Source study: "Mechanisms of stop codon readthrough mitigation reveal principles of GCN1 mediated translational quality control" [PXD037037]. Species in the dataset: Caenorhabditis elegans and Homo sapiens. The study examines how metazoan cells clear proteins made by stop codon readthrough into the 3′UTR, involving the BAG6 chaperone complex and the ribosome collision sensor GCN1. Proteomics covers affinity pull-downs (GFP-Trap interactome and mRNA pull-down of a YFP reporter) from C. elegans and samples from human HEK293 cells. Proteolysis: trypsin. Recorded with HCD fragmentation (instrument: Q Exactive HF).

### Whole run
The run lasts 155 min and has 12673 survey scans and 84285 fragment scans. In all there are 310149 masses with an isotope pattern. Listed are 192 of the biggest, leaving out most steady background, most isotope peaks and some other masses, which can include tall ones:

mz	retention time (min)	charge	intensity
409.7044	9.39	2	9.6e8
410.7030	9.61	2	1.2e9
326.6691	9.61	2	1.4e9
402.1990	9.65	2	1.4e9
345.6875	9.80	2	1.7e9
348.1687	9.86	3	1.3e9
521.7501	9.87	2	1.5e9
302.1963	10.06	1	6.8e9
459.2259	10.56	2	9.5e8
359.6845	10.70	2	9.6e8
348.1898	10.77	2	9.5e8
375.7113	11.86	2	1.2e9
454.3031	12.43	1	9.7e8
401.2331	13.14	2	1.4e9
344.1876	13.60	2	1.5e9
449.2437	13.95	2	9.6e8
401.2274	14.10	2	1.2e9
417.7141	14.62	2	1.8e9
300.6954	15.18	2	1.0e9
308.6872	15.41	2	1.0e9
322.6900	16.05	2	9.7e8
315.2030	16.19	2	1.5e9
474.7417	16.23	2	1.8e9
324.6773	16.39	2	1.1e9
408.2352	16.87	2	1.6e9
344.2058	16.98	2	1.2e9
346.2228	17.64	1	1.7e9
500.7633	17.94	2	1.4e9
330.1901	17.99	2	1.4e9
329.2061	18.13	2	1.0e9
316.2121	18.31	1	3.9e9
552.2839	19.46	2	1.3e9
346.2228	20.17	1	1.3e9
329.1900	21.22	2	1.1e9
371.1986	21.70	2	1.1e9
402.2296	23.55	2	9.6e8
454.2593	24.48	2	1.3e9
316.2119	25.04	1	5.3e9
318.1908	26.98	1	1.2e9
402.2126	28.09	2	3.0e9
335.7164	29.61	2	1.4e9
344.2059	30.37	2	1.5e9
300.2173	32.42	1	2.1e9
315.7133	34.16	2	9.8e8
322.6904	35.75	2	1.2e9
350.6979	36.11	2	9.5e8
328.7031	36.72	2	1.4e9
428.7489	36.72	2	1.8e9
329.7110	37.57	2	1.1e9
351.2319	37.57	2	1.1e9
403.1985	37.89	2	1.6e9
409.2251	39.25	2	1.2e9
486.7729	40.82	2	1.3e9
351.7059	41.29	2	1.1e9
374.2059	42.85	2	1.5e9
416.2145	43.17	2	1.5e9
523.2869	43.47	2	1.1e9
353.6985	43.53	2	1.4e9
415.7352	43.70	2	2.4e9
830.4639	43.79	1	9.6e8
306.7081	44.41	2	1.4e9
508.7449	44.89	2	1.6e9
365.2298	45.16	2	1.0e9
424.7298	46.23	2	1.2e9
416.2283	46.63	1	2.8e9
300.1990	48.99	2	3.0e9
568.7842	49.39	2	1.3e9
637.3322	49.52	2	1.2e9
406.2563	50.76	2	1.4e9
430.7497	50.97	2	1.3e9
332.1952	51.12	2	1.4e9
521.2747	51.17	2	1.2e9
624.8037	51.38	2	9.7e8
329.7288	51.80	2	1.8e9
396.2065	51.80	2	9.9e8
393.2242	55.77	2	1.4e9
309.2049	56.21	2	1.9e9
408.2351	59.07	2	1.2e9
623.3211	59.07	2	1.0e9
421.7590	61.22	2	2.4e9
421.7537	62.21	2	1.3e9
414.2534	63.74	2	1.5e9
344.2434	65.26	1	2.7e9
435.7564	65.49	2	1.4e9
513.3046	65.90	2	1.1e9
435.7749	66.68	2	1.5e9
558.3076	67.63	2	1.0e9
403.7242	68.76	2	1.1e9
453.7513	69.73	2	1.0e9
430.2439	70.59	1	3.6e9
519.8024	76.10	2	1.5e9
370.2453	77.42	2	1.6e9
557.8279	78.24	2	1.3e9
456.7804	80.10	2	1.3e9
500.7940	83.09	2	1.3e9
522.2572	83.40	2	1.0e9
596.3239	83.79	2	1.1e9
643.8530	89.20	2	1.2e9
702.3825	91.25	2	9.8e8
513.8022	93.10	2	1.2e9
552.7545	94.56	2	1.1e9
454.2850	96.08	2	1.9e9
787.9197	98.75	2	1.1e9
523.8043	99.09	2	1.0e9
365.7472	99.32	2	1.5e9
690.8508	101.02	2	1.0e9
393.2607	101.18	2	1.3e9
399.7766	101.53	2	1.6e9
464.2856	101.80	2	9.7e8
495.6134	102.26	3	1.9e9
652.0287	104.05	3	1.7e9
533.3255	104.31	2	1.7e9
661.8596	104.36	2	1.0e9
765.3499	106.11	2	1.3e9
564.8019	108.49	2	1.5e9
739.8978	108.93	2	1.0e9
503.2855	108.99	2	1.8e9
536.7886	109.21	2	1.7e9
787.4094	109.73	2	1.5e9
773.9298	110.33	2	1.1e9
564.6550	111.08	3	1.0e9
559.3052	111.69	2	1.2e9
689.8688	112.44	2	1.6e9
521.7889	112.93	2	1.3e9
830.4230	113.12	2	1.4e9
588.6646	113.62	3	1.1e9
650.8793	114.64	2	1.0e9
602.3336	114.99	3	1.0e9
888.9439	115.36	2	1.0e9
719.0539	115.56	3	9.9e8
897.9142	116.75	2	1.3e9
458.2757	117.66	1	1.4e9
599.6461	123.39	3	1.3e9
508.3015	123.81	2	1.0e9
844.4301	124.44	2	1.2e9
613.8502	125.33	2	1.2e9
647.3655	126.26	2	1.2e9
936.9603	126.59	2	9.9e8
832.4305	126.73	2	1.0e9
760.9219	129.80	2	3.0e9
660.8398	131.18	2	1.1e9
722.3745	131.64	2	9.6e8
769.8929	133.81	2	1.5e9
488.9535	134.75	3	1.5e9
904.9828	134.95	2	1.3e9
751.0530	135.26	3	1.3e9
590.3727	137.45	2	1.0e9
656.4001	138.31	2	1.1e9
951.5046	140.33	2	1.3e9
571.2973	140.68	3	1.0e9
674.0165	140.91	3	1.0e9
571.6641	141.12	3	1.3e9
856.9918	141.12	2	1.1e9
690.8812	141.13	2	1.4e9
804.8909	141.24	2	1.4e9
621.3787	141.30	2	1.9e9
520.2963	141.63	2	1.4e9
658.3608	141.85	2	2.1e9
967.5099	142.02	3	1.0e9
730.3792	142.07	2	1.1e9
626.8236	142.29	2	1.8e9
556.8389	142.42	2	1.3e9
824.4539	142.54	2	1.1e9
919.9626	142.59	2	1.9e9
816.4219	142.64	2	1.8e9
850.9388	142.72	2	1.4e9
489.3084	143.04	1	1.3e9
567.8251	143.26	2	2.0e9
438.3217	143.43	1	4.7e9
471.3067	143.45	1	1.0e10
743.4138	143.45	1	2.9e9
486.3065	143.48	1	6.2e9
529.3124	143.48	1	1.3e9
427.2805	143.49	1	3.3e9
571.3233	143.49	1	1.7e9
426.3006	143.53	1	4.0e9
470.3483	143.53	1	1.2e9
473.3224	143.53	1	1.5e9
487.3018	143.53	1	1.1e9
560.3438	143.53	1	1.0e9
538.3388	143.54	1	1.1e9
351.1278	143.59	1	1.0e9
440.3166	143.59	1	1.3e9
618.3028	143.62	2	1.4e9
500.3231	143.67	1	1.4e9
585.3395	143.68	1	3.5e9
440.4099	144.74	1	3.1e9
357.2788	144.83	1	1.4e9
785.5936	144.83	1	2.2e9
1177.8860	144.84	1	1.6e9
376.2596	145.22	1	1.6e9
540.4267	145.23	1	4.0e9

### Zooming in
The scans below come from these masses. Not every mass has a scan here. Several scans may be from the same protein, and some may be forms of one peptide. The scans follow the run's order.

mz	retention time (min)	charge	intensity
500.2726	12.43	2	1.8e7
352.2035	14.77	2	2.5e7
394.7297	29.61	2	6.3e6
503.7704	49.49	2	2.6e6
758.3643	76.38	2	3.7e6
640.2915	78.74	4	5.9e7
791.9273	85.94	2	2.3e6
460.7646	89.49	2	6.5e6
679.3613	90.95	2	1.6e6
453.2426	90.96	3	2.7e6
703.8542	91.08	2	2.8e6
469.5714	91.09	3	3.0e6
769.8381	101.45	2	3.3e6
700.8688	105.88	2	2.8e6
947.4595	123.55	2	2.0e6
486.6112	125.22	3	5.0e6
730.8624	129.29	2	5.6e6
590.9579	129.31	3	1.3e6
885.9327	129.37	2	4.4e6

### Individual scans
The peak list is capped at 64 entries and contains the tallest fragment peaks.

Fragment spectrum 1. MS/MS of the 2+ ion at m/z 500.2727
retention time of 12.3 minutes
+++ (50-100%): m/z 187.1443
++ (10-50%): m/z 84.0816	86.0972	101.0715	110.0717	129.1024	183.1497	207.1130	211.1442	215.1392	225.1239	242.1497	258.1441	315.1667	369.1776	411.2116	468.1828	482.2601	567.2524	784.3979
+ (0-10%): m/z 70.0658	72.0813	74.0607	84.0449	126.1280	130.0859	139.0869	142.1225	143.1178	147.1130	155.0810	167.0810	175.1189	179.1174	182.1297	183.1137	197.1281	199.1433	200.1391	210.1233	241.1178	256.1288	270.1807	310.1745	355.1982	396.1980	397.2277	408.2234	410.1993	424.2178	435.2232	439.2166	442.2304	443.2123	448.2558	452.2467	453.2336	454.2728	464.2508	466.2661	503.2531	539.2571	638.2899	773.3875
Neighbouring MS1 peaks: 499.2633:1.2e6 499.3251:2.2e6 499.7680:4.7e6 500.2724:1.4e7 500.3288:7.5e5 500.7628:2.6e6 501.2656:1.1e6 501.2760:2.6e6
Marked peaks: y1 +K (147.1130), y4 +HVA (454.2728), y8 (784.3979), b2 +TI (215.1392), y1-H2O (129.1024), y1-NH3 (130.0859), y2-H2O (200.1391), b2-H2O (197.1281), a1 (74.0607), a2 (187.1443), internal ISG (258.1441), internal ISGG (315.1667), imm(V) (72.0813), imm(E-H2O) (84.0449), imm(K-NH3) (84.0816), imm(L/I) (86.0972), imm(H) (110.0717)
Candidate peptides:
1) TISGGEHVAK selected as M+1	very low, 25%

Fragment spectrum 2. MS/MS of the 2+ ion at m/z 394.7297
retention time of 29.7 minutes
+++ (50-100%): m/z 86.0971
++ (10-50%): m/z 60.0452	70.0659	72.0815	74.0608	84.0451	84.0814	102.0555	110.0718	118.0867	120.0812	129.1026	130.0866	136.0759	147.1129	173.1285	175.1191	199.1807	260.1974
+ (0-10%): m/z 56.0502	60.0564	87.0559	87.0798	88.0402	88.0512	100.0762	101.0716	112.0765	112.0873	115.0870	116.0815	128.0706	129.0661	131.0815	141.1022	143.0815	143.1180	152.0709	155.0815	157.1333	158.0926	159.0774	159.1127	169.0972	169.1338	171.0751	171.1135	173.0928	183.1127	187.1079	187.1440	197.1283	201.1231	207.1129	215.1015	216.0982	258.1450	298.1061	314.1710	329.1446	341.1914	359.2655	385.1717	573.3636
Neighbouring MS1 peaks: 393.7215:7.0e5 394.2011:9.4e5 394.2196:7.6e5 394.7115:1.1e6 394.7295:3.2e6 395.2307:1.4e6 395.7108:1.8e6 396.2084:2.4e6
Marked peaks: y1 +K (147.1129), y2 +L (260.1974), y3 +V (359.2655), y5 +DV (573.3636), b2 +TN (216.0982), y1-H2O (129.1026), y1-NH3 (130.0866), a1 (74.0608), internal DVV (314.1710), internal NDV (329.1446), imm(V) (72.0815), imm(K-NH3) (84.0814), imm(L/I) (86.0971), imm(N) (87.0559), imm(D) (88.0402)
Candidate peptides:
1) TNDVVLK	high, 95%

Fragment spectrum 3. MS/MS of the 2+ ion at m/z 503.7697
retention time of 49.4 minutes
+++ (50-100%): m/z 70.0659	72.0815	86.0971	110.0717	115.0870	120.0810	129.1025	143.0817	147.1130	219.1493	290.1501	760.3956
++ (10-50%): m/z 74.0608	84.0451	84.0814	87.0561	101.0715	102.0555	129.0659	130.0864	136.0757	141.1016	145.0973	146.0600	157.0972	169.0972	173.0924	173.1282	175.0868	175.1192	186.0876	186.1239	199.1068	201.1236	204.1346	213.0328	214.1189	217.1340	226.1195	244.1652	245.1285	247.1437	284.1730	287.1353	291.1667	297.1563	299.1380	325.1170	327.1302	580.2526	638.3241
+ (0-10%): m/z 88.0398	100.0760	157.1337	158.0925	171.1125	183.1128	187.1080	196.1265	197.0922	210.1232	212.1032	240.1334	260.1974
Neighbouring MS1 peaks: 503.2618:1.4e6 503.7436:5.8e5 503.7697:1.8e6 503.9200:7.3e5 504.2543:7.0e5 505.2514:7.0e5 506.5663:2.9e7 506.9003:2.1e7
Marked peaks: y1 +K (147.1130), y2 +G (204.1346), y3 +S (291.1667), b2 +GK (186.1239), y1-H2O (129.1025), y1-NH3 (130.0864), y2-NH3 (187.1080), b2-NH3 (169.0972), b3-H2O (297.1563), imm(E-H2O) (84.0451), imm(K-NH3) (84.0814), imm(L/I) (86.0971), imm(E) (102.0555)
Candidate peptides:
1) GKEELSASGK selected as M+1	very low, 20%
2) FVSNAALER	very low, 10%

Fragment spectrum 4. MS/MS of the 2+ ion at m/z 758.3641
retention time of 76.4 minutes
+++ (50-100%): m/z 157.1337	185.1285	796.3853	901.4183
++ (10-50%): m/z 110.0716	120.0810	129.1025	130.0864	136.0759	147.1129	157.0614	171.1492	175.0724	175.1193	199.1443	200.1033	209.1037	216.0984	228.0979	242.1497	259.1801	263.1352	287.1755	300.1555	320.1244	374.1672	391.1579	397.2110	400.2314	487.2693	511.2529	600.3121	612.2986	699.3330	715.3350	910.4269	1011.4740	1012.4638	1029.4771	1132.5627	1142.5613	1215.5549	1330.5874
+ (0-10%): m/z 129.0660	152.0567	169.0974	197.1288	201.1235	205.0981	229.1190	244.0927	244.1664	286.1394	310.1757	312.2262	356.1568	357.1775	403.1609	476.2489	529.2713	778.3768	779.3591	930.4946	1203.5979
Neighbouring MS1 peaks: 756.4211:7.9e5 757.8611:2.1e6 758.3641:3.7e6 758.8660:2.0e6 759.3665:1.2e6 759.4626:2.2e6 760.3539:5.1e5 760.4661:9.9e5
Marked peaks: y1 +R (175.1193), y4 +GPA (400.2314), y5 +E (529.2713), y6 +A (600.3121), y7 +D (715.3350), y8 +W (901.4183), y9 +Q (1029.4771), y10 +L (1142.5613), b2 +SS (175.0724), b4 +AQ (374.1672), y9-H2O (1011.4740), b2-H2O (157.0614), b3-H2O (228.0979), b4-H2O (356.1568)
Candidate peptides:
1) SSAQLQWDAEGPAR	very high, 99%

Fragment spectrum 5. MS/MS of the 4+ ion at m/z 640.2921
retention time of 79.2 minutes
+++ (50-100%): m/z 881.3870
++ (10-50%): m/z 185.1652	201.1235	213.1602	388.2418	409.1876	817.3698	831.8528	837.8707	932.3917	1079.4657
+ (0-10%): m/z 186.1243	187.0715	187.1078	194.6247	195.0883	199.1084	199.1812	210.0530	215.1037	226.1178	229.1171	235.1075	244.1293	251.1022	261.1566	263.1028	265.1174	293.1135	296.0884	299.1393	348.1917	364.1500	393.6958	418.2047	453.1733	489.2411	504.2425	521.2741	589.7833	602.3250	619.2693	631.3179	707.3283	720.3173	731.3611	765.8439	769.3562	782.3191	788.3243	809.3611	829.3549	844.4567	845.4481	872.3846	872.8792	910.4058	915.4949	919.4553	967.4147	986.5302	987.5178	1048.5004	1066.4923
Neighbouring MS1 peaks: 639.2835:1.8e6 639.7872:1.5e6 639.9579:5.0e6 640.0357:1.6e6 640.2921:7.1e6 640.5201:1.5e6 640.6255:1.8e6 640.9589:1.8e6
Marked peaks: nothing assigned
Candidate peptides: none found

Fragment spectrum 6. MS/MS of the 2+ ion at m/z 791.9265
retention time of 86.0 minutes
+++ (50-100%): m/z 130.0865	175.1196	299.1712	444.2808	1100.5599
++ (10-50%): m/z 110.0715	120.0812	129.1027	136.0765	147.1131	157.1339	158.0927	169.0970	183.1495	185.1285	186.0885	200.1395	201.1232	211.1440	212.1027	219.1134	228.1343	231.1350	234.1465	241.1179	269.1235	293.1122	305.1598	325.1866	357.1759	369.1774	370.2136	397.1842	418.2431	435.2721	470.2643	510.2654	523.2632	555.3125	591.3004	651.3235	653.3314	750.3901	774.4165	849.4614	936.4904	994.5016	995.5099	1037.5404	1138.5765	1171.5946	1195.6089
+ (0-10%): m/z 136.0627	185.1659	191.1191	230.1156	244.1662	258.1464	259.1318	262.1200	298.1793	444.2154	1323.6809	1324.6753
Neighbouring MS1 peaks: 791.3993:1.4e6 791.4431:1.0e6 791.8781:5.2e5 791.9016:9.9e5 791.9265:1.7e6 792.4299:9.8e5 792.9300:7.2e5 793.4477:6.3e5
Marked peaks: y1 +K (147.1131), y5 (591.3004), y10 (1100.5599), y11 +A (1171.5946), b2 +IA (185.1285), b3 +N (299.1712), y1-H2O (129.1027), y1-NH3 (130.0865), y2-H2O (258.1464), y2-NH3 (259.1318), a2 (157.1339), internal APNN (397.1842), internal PNNAI (510.2654)
Candidate peptides:
1) IANLAPNNAIVESEK	high, 90%

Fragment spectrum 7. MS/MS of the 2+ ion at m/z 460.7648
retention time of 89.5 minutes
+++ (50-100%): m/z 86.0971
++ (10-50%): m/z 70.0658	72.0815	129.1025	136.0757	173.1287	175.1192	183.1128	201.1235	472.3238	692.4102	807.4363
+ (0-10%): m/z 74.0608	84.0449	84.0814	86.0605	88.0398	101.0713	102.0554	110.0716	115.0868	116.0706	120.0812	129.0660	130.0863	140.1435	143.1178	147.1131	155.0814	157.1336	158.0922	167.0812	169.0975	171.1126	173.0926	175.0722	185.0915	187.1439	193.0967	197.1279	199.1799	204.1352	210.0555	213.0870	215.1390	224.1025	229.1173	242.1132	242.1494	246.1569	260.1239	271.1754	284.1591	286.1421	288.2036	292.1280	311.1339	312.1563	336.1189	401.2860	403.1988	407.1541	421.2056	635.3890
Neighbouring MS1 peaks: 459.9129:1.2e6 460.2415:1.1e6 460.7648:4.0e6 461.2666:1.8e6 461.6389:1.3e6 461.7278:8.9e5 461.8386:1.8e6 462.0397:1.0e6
Marked peaks: y1 +R (175.1192), y2 +L (288.2036), y3 +I (401.2860), y4 +A (472.3238), y5 +Y (635.3890), y6 +G (692.4102), y7 +N(deam) (807.4363), b2 +LN(deam) (229.1173), b3 +G (286.1421), y1-NH3 (158.0922), y2-NH3 (271.1754), a2 (201.1235), internal GYA (292.1280), internal N(deam)GY (336.1189), internal N(deam)GYA (407.1541), imm(L/I) (86.0971), imm(Y) (136.0757)
Candidate peptides:
1) LN(deam)GYAILR	very high, 99%

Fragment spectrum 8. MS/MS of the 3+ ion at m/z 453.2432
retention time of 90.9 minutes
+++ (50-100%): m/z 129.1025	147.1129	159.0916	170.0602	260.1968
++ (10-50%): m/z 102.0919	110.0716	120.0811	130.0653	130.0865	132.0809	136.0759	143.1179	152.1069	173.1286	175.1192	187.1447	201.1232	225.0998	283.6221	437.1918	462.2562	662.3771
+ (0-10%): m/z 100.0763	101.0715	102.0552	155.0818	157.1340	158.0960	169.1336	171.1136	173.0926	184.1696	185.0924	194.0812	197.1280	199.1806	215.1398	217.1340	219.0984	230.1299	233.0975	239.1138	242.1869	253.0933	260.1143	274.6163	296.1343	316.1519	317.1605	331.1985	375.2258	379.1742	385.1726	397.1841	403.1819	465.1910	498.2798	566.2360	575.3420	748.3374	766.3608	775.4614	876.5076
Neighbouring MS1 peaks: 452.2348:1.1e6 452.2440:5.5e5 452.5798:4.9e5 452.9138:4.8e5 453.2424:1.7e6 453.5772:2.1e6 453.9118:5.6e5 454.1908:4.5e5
Marked peaks: y1 +K (147.1129), y2 +L (260.1968), y3 +D (375.2258), y4 +S (462.2562), y5 +I (575.3420), y6 +S (662.3771), y7 +L (775.4614), y8 +T (876.5076), y1-H2O (129.1025), y1-NH3 (130.0865), y2-H2O (242.1869), y9-H2O++ (498.2798), a2 (230.1299), a3 (317.1605), internal ASH (296.1343), internal ISD (316.1519), internal ASHT (397.1841), internal SISD (403.1819), imm(H) (110.0716), imm(W) (159.0916)
Candidate peptides:
1) WASHTLSISDLK	very high, 99%

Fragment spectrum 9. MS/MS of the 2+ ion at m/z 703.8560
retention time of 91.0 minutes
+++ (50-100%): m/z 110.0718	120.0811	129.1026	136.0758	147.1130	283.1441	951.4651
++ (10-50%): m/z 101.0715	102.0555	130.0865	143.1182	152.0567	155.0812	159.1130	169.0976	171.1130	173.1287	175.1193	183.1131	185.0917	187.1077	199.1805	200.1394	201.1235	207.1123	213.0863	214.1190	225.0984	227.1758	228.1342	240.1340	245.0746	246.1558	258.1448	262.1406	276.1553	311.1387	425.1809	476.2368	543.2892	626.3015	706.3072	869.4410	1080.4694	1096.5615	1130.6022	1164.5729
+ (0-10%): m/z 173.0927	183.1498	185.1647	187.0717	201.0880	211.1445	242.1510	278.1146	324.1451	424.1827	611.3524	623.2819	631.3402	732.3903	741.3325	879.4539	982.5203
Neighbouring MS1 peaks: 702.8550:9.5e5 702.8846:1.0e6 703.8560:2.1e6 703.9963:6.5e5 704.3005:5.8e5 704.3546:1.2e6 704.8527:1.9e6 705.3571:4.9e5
Marked peaks: y1 +K (147.1130), y2 +D (262.1406), y5 +HLV (611.3524), y7 +EE (869.4410), y8 +L (982.5203), y9 +N (1096.5615), b2 +FY (311.1387), b3 +N (425.1809), y1-H2O (129.1026), y1-NH3 (130.0865), a2 (283.1441), imm(E) (102.0555), imm(H) (110.0718), imm(F) (120.0811), imm(Y) (136.0758)
Candidate peptides:
1) FYNLEEHLVDK	very high, 99%

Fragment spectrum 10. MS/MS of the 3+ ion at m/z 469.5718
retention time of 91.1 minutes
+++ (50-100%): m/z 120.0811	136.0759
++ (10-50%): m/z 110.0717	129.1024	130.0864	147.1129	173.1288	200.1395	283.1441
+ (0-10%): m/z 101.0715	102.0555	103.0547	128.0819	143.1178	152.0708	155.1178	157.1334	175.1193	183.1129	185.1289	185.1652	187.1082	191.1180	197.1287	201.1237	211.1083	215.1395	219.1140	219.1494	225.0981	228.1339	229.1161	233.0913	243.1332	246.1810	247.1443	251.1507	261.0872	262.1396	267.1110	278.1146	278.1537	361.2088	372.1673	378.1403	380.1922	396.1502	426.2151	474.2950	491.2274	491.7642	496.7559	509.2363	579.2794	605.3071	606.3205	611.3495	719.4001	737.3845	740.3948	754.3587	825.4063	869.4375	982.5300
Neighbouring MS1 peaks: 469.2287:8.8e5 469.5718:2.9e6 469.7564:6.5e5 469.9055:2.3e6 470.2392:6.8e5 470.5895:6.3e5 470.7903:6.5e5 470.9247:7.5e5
Same neutral mass as scan 9, in a different charge state and at about the same time. Recurring here: scan 9's y1, y2, y5, y7 and y8.
Marked peaks: y1 +K (147.1129), y2 +D (262.1396), y3 +V (361.2088), y4 +L (474.2950), y5 +H (611.3495), y6 +E (740.3948), y7 +E (869.4375), y8 +L (982.5300), y8++ (491.7642), y1-H2O (129.1024), y1-NH3 (130.0864), y7-H2O++ (426.2151), a2 (283.1441), internal NL-CO (200.1395), internal LE-CO (215.1395), internal NL (228.1339), internal LE (243.1332), internal HL (251.1507), internal EH (267.1110), internal YN (278.1146), internal EEH-H2O (378.1403), internal EHL (380.1922), internal EEH (396.1502), internal LEEH (509.2363), imm(E) (102.0555), imm(H) (110.0717), imm(F) (120.0811), imm(Y) (136.0759)
Candidate peptides:
1) FYNLEEHLVDK	very high, 99%

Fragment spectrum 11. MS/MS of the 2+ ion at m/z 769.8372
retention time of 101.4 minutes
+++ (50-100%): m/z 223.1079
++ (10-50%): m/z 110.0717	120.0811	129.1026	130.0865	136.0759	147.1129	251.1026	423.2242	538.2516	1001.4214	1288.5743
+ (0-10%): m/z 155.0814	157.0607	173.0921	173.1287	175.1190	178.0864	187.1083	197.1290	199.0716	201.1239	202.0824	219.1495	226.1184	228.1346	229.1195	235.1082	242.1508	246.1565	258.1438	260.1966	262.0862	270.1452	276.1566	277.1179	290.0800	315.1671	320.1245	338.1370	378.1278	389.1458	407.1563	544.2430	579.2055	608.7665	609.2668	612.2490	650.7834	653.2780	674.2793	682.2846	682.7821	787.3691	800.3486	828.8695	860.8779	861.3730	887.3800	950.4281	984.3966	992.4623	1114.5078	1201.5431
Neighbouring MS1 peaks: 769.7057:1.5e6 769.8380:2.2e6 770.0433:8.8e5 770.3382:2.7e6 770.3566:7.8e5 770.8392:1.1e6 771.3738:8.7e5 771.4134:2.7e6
Marked peaks: y1 +K (147.1129), y2 +E (276.1566), y3 +F (423.2242), y5 +DD (653.2780), y6 +F (800.3486), y7 +S (887.3800), y9 +IN (1114.5078), y10 +S (1201.5431), y11 +S (1288.5743), b2 +SY (251.1026), b3 +S (338.1370), b5 +SI (538.2516), b9 (1001.4214), y1-H2O (129.1026), y1-NH3 (130.0865), y2-H2O (258.1438), b3-H2O (320.1245), b4-H2O (407.1563), b9-NH3 (984.3966), a2 (223.1079), internal SI-CO (173.1287), internal SI (201.1239), internal NS (202.0824), internal IN (228.1346), internal SF (235.1082), internal FE (277.1179), internal SIN (315.1671), internal FDD (378.1278), imm(F) (120.0811), imm(Y) (136.0759)
Candidate peptides:
1) SYSSINSFDDFEK	very high, 99%

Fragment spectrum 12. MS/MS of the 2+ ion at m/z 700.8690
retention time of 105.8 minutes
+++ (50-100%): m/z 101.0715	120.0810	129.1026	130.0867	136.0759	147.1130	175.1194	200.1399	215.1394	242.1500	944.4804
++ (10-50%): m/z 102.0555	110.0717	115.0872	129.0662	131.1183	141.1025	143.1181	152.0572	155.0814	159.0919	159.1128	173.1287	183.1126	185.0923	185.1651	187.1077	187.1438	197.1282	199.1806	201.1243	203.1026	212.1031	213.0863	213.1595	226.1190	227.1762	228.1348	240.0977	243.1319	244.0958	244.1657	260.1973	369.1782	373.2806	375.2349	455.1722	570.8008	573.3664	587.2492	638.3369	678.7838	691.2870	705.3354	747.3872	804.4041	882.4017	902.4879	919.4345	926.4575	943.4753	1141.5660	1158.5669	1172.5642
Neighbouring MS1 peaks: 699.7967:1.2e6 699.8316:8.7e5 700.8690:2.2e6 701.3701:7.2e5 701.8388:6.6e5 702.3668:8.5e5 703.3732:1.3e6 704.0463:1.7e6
Marked peaks: y1 +K (147.1130), y2 +L (260.1973), y3 +L (373.2806), y5 +AE (573.3664), y8 +DDV (902.4879), b2 +LE (243.1319), y1-H2O (129.1026), y1-NH3 (130.0867), y10-NH3 (1141.5660), y10-H2O++ (570.8008), a2 (215.1394), imm(Q) (101.0715), imm(E) (102.0555)
Candidate peptides:
1) LEQQDDVAELLK	very high, 99%

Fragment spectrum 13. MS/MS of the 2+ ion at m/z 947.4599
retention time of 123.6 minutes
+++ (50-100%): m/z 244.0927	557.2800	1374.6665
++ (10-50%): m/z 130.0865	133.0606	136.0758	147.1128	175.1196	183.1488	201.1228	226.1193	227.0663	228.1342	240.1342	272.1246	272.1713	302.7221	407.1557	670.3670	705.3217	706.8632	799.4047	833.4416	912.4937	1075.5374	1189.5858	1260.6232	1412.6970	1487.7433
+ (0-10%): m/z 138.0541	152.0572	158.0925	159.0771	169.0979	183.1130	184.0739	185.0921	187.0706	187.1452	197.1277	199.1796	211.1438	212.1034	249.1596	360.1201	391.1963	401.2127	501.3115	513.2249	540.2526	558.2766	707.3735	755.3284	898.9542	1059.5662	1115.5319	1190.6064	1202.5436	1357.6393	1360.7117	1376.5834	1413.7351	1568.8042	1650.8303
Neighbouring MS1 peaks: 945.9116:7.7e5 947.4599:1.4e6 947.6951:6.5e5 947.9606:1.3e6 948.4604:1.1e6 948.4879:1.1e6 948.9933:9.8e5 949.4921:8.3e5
Marked peaks: y1 +R (175.1196), y5 (557.2800), y6 +L (670.3670), y7 +E (799.4047), y8 +L (912.4937), y9 +Y (1075.5374), y10 +N (1189.5858), y11 +A (1260.6232), y12 +N (1374.6665), y13 +I (1487.7433), y14 +Y (1650.8303), b2 +DQ (244.0927), b3 +Y (407.1557), b6 +INA (705.3217), y1-NH3 (158.0925), y5-NH3 (540.2526), y12-NH3 (1357.6393), b2-NH3 (227.0663), internal LP-CO (183.1488), internal LP (211.1438), internal PN (212.1034), internal IN (228.1342), internal YIN (391.1963), imm(Y) (136.0758)
Candidate peptides:
1) DQYINANYLELPNGNR	very high, 99%

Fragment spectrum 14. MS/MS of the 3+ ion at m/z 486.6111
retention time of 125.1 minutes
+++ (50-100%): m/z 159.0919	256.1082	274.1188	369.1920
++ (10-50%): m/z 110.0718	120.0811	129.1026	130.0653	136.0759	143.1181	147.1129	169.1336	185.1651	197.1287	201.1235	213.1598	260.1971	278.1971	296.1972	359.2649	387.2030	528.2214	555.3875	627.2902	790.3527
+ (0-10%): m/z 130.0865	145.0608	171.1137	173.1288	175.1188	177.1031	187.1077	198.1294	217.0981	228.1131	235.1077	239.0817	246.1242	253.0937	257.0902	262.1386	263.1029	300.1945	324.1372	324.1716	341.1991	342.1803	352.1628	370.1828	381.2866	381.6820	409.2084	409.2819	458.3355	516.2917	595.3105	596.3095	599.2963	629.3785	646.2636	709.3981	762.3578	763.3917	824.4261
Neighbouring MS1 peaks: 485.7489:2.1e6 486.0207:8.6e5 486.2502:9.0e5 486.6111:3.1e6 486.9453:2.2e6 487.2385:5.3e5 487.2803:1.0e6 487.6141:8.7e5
Marked peaks: y1 +K (147.1129), y2 +I (260.1971), y3 +V (359.2649), y4 +V (458.3355), y5 +P (555.3875), y5++ (278.1971), b5 (528.2214), b6 +V (627.2902), b7 +Y (790.3527), y1-H2O (129.1026), y1-NH3 (130.0865), a2 (177.1031), a6 (599.2963), a7 (762.3578), internal PVV (296.1972), internal HDV (352.1628), internal IPVV (409.2819), imm(H) (110.0718), imm(F) (120.0811), imm(Y) (136.0759)
Candidate peptides:
1) GFAHDVYIPVVIK	very high, 99%

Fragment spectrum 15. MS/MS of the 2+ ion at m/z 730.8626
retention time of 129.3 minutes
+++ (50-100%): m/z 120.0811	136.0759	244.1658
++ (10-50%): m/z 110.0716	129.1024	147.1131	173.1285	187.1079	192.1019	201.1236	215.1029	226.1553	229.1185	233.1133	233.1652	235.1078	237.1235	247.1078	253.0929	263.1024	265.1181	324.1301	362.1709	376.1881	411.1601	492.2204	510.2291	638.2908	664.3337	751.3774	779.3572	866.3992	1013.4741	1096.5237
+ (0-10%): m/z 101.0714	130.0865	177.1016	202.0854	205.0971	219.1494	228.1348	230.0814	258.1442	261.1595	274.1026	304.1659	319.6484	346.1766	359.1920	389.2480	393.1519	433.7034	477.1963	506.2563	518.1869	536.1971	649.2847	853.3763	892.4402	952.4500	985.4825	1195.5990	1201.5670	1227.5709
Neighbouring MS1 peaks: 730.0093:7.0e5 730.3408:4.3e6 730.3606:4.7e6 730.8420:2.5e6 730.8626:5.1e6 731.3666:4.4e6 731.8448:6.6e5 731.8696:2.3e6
Marked peaks: y1 +K (147.1131), y2 +P (244.1658), y3 +D (359.1920), y4 +F (506.2563), y6 +GT (664.3337), y7 +D (779.3572), y8 +I (892.4402), y10 +GF (1096.5237), y11 +V (1195.5990), b2 +YT (265.1181), y1-H2O (129.1024), y1-NH3 (130.0865), y2-H2O (226.1553), b2-H2O (247.1078), b3-H2O (346.1766), a2 (237.1235), internal TV-CO (173.1285), internal GF-CO (177.1016), internal TV (201.1236), internal GF (205.0971), internal ID (229.1185), internal FI-CO (233.1652), internal FD-CO (235.1078), internal TVG (258.1442), internal FI (261.1595), internal FD (263.1024), internal DGT (274.1026), internal VGF (304.1659), internal FID (376.1881), imm(F) (120.0811), imm(Y) (136.0759)
Candidate peptides:
1) YTVGFIDGTFDPK selected as M+1	very high, 99%

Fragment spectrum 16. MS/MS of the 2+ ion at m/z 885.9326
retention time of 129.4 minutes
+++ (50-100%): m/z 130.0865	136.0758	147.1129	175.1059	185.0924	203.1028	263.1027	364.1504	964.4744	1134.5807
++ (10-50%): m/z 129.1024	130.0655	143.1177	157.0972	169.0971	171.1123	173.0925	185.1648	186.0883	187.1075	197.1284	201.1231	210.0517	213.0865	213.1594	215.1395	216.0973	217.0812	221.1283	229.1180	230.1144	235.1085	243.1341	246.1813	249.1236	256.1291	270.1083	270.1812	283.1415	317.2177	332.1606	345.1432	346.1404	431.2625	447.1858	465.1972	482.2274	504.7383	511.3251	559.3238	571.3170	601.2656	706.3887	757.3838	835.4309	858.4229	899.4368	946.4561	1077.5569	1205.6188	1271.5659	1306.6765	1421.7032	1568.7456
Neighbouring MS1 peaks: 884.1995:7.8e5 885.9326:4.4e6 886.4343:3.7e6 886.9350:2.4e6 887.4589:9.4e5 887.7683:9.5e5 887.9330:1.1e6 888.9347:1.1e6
Marked peaks: y1 +K (147.1129), y2 +V (246.1813), y3 +A (317.2177), y4 +N (431.2625), y5 +Q (559.3238), y6 +F (706.3887), y7 +E (835.4309), y8 +E (964.4744), y9 +I (1077.5569), y10 +G (1134.5807), y11 +A (1205.6188), y12 +T (1306.6765), y13 +D (1421.7032), y14 +F (1568.7456), b2 +TT (203.1028), b4 +FD (465.1972), y1-H2O (129.1024), y1-NH3 (130.0865), y8-H2O (946.4561), b2-H2O (185.0924), b3-H2O (332.1606), b4-H2O (447.1858), a2 (175.1059), internal GI-CO (143.1177), internal GI (171.1123), internal TA (173.0925), internal NA (186.0883), internal IE-CO (215.1395), internal DT (217.0812), internal TF-CO (221.1283), internal TAG (230.1144), internal FD-CO (235.1085), internal IE (243.1341), internal TF (249.1236), internal FD (263.1027), internal DTAG (345.1432), internal TFD-H2O (346.1404), internal TFD (364.1504)
Candidate peptides:
1) TTFDTAGIEEFQNAVK	very high, 99%

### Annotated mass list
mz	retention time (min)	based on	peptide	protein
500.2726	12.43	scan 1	TISGGEHVAK selected as M+1 (only a guess)	pro-1, if the peptide is right
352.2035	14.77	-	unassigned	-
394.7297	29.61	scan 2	TNDVVLK	WSN domain-containing protein (O16728)
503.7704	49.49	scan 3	GKEELSASGK selected as M+1 (only a guess)	-
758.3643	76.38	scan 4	SSAQLQWDAEGPAR	pro-1
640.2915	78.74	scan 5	unassigned	-
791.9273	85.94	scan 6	IANLAPNNAIVESEK	WSN domain-containing protein (O16728)
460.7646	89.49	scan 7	LN(deam)GYAILR	Malectin domain-containing protein (Q95QG1)
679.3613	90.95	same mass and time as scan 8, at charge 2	WASHTLSISDLK	pro-1
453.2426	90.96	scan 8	WASHTLSISDLK	pro-1
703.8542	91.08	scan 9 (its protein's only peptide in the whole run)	FYNLEEHLVDK	Uncharacterized protein (Q9BI97) (rests on one peptide)
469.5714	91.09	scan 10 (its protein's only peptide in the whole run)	FYNLEEHLVDK	Uncharacterized protein (Q9BI97) (rests on one peptide)
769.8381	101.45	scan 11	SYSSINSFDDFEK	WSN domain-containing protein (O16728)
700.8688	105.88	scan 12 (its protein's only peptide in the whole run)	LEQQDDVAELLK	nstp-6 (rests on one peptide)
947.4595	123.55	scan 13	DQYINANYLELPNGNR	WSN domain-containing protein (O16728)
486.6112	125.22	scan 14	GFAHDVYIPVVIK	Malectin domain-containing protein (Q95QG1)
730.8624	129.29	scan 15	YTVGFIDGTFDPK selected as M+1	WSN domain-containing protein (O16728)
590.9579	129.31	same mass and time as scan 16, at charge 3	TTFDTAGIEEFQNAVK	WSN domain-containing protein (O16728)
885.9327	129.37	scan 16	TTFDTAGIEEFQNAVK	WSN domain-containing protein (O16728)

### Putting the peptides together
- Scans 2, 6, 11, 13, 15 and 16: 6 peptides of WSN domain-containing protein (CELE_K09F6.3, O16728). These scans cover residues 177-192, 235-247, 327-339, 464-470, 997-1011 and 1043-1058 of its 1391 residues.
- Scans 4 and 8: 2 peptides of Pre-rRNA-processing protein pro-1 (pro-1, Q22006). These scans cover residues 185-196 and 404-417 of its 529 residues. Scan 1 may belong here too.
- Scans 7 and 14: 2 peptides of Malectin domain-containing protein (CELE_F44E2.10, Q95QG1). These scans cover residues 156-168 and 199-206 of its 304 residues.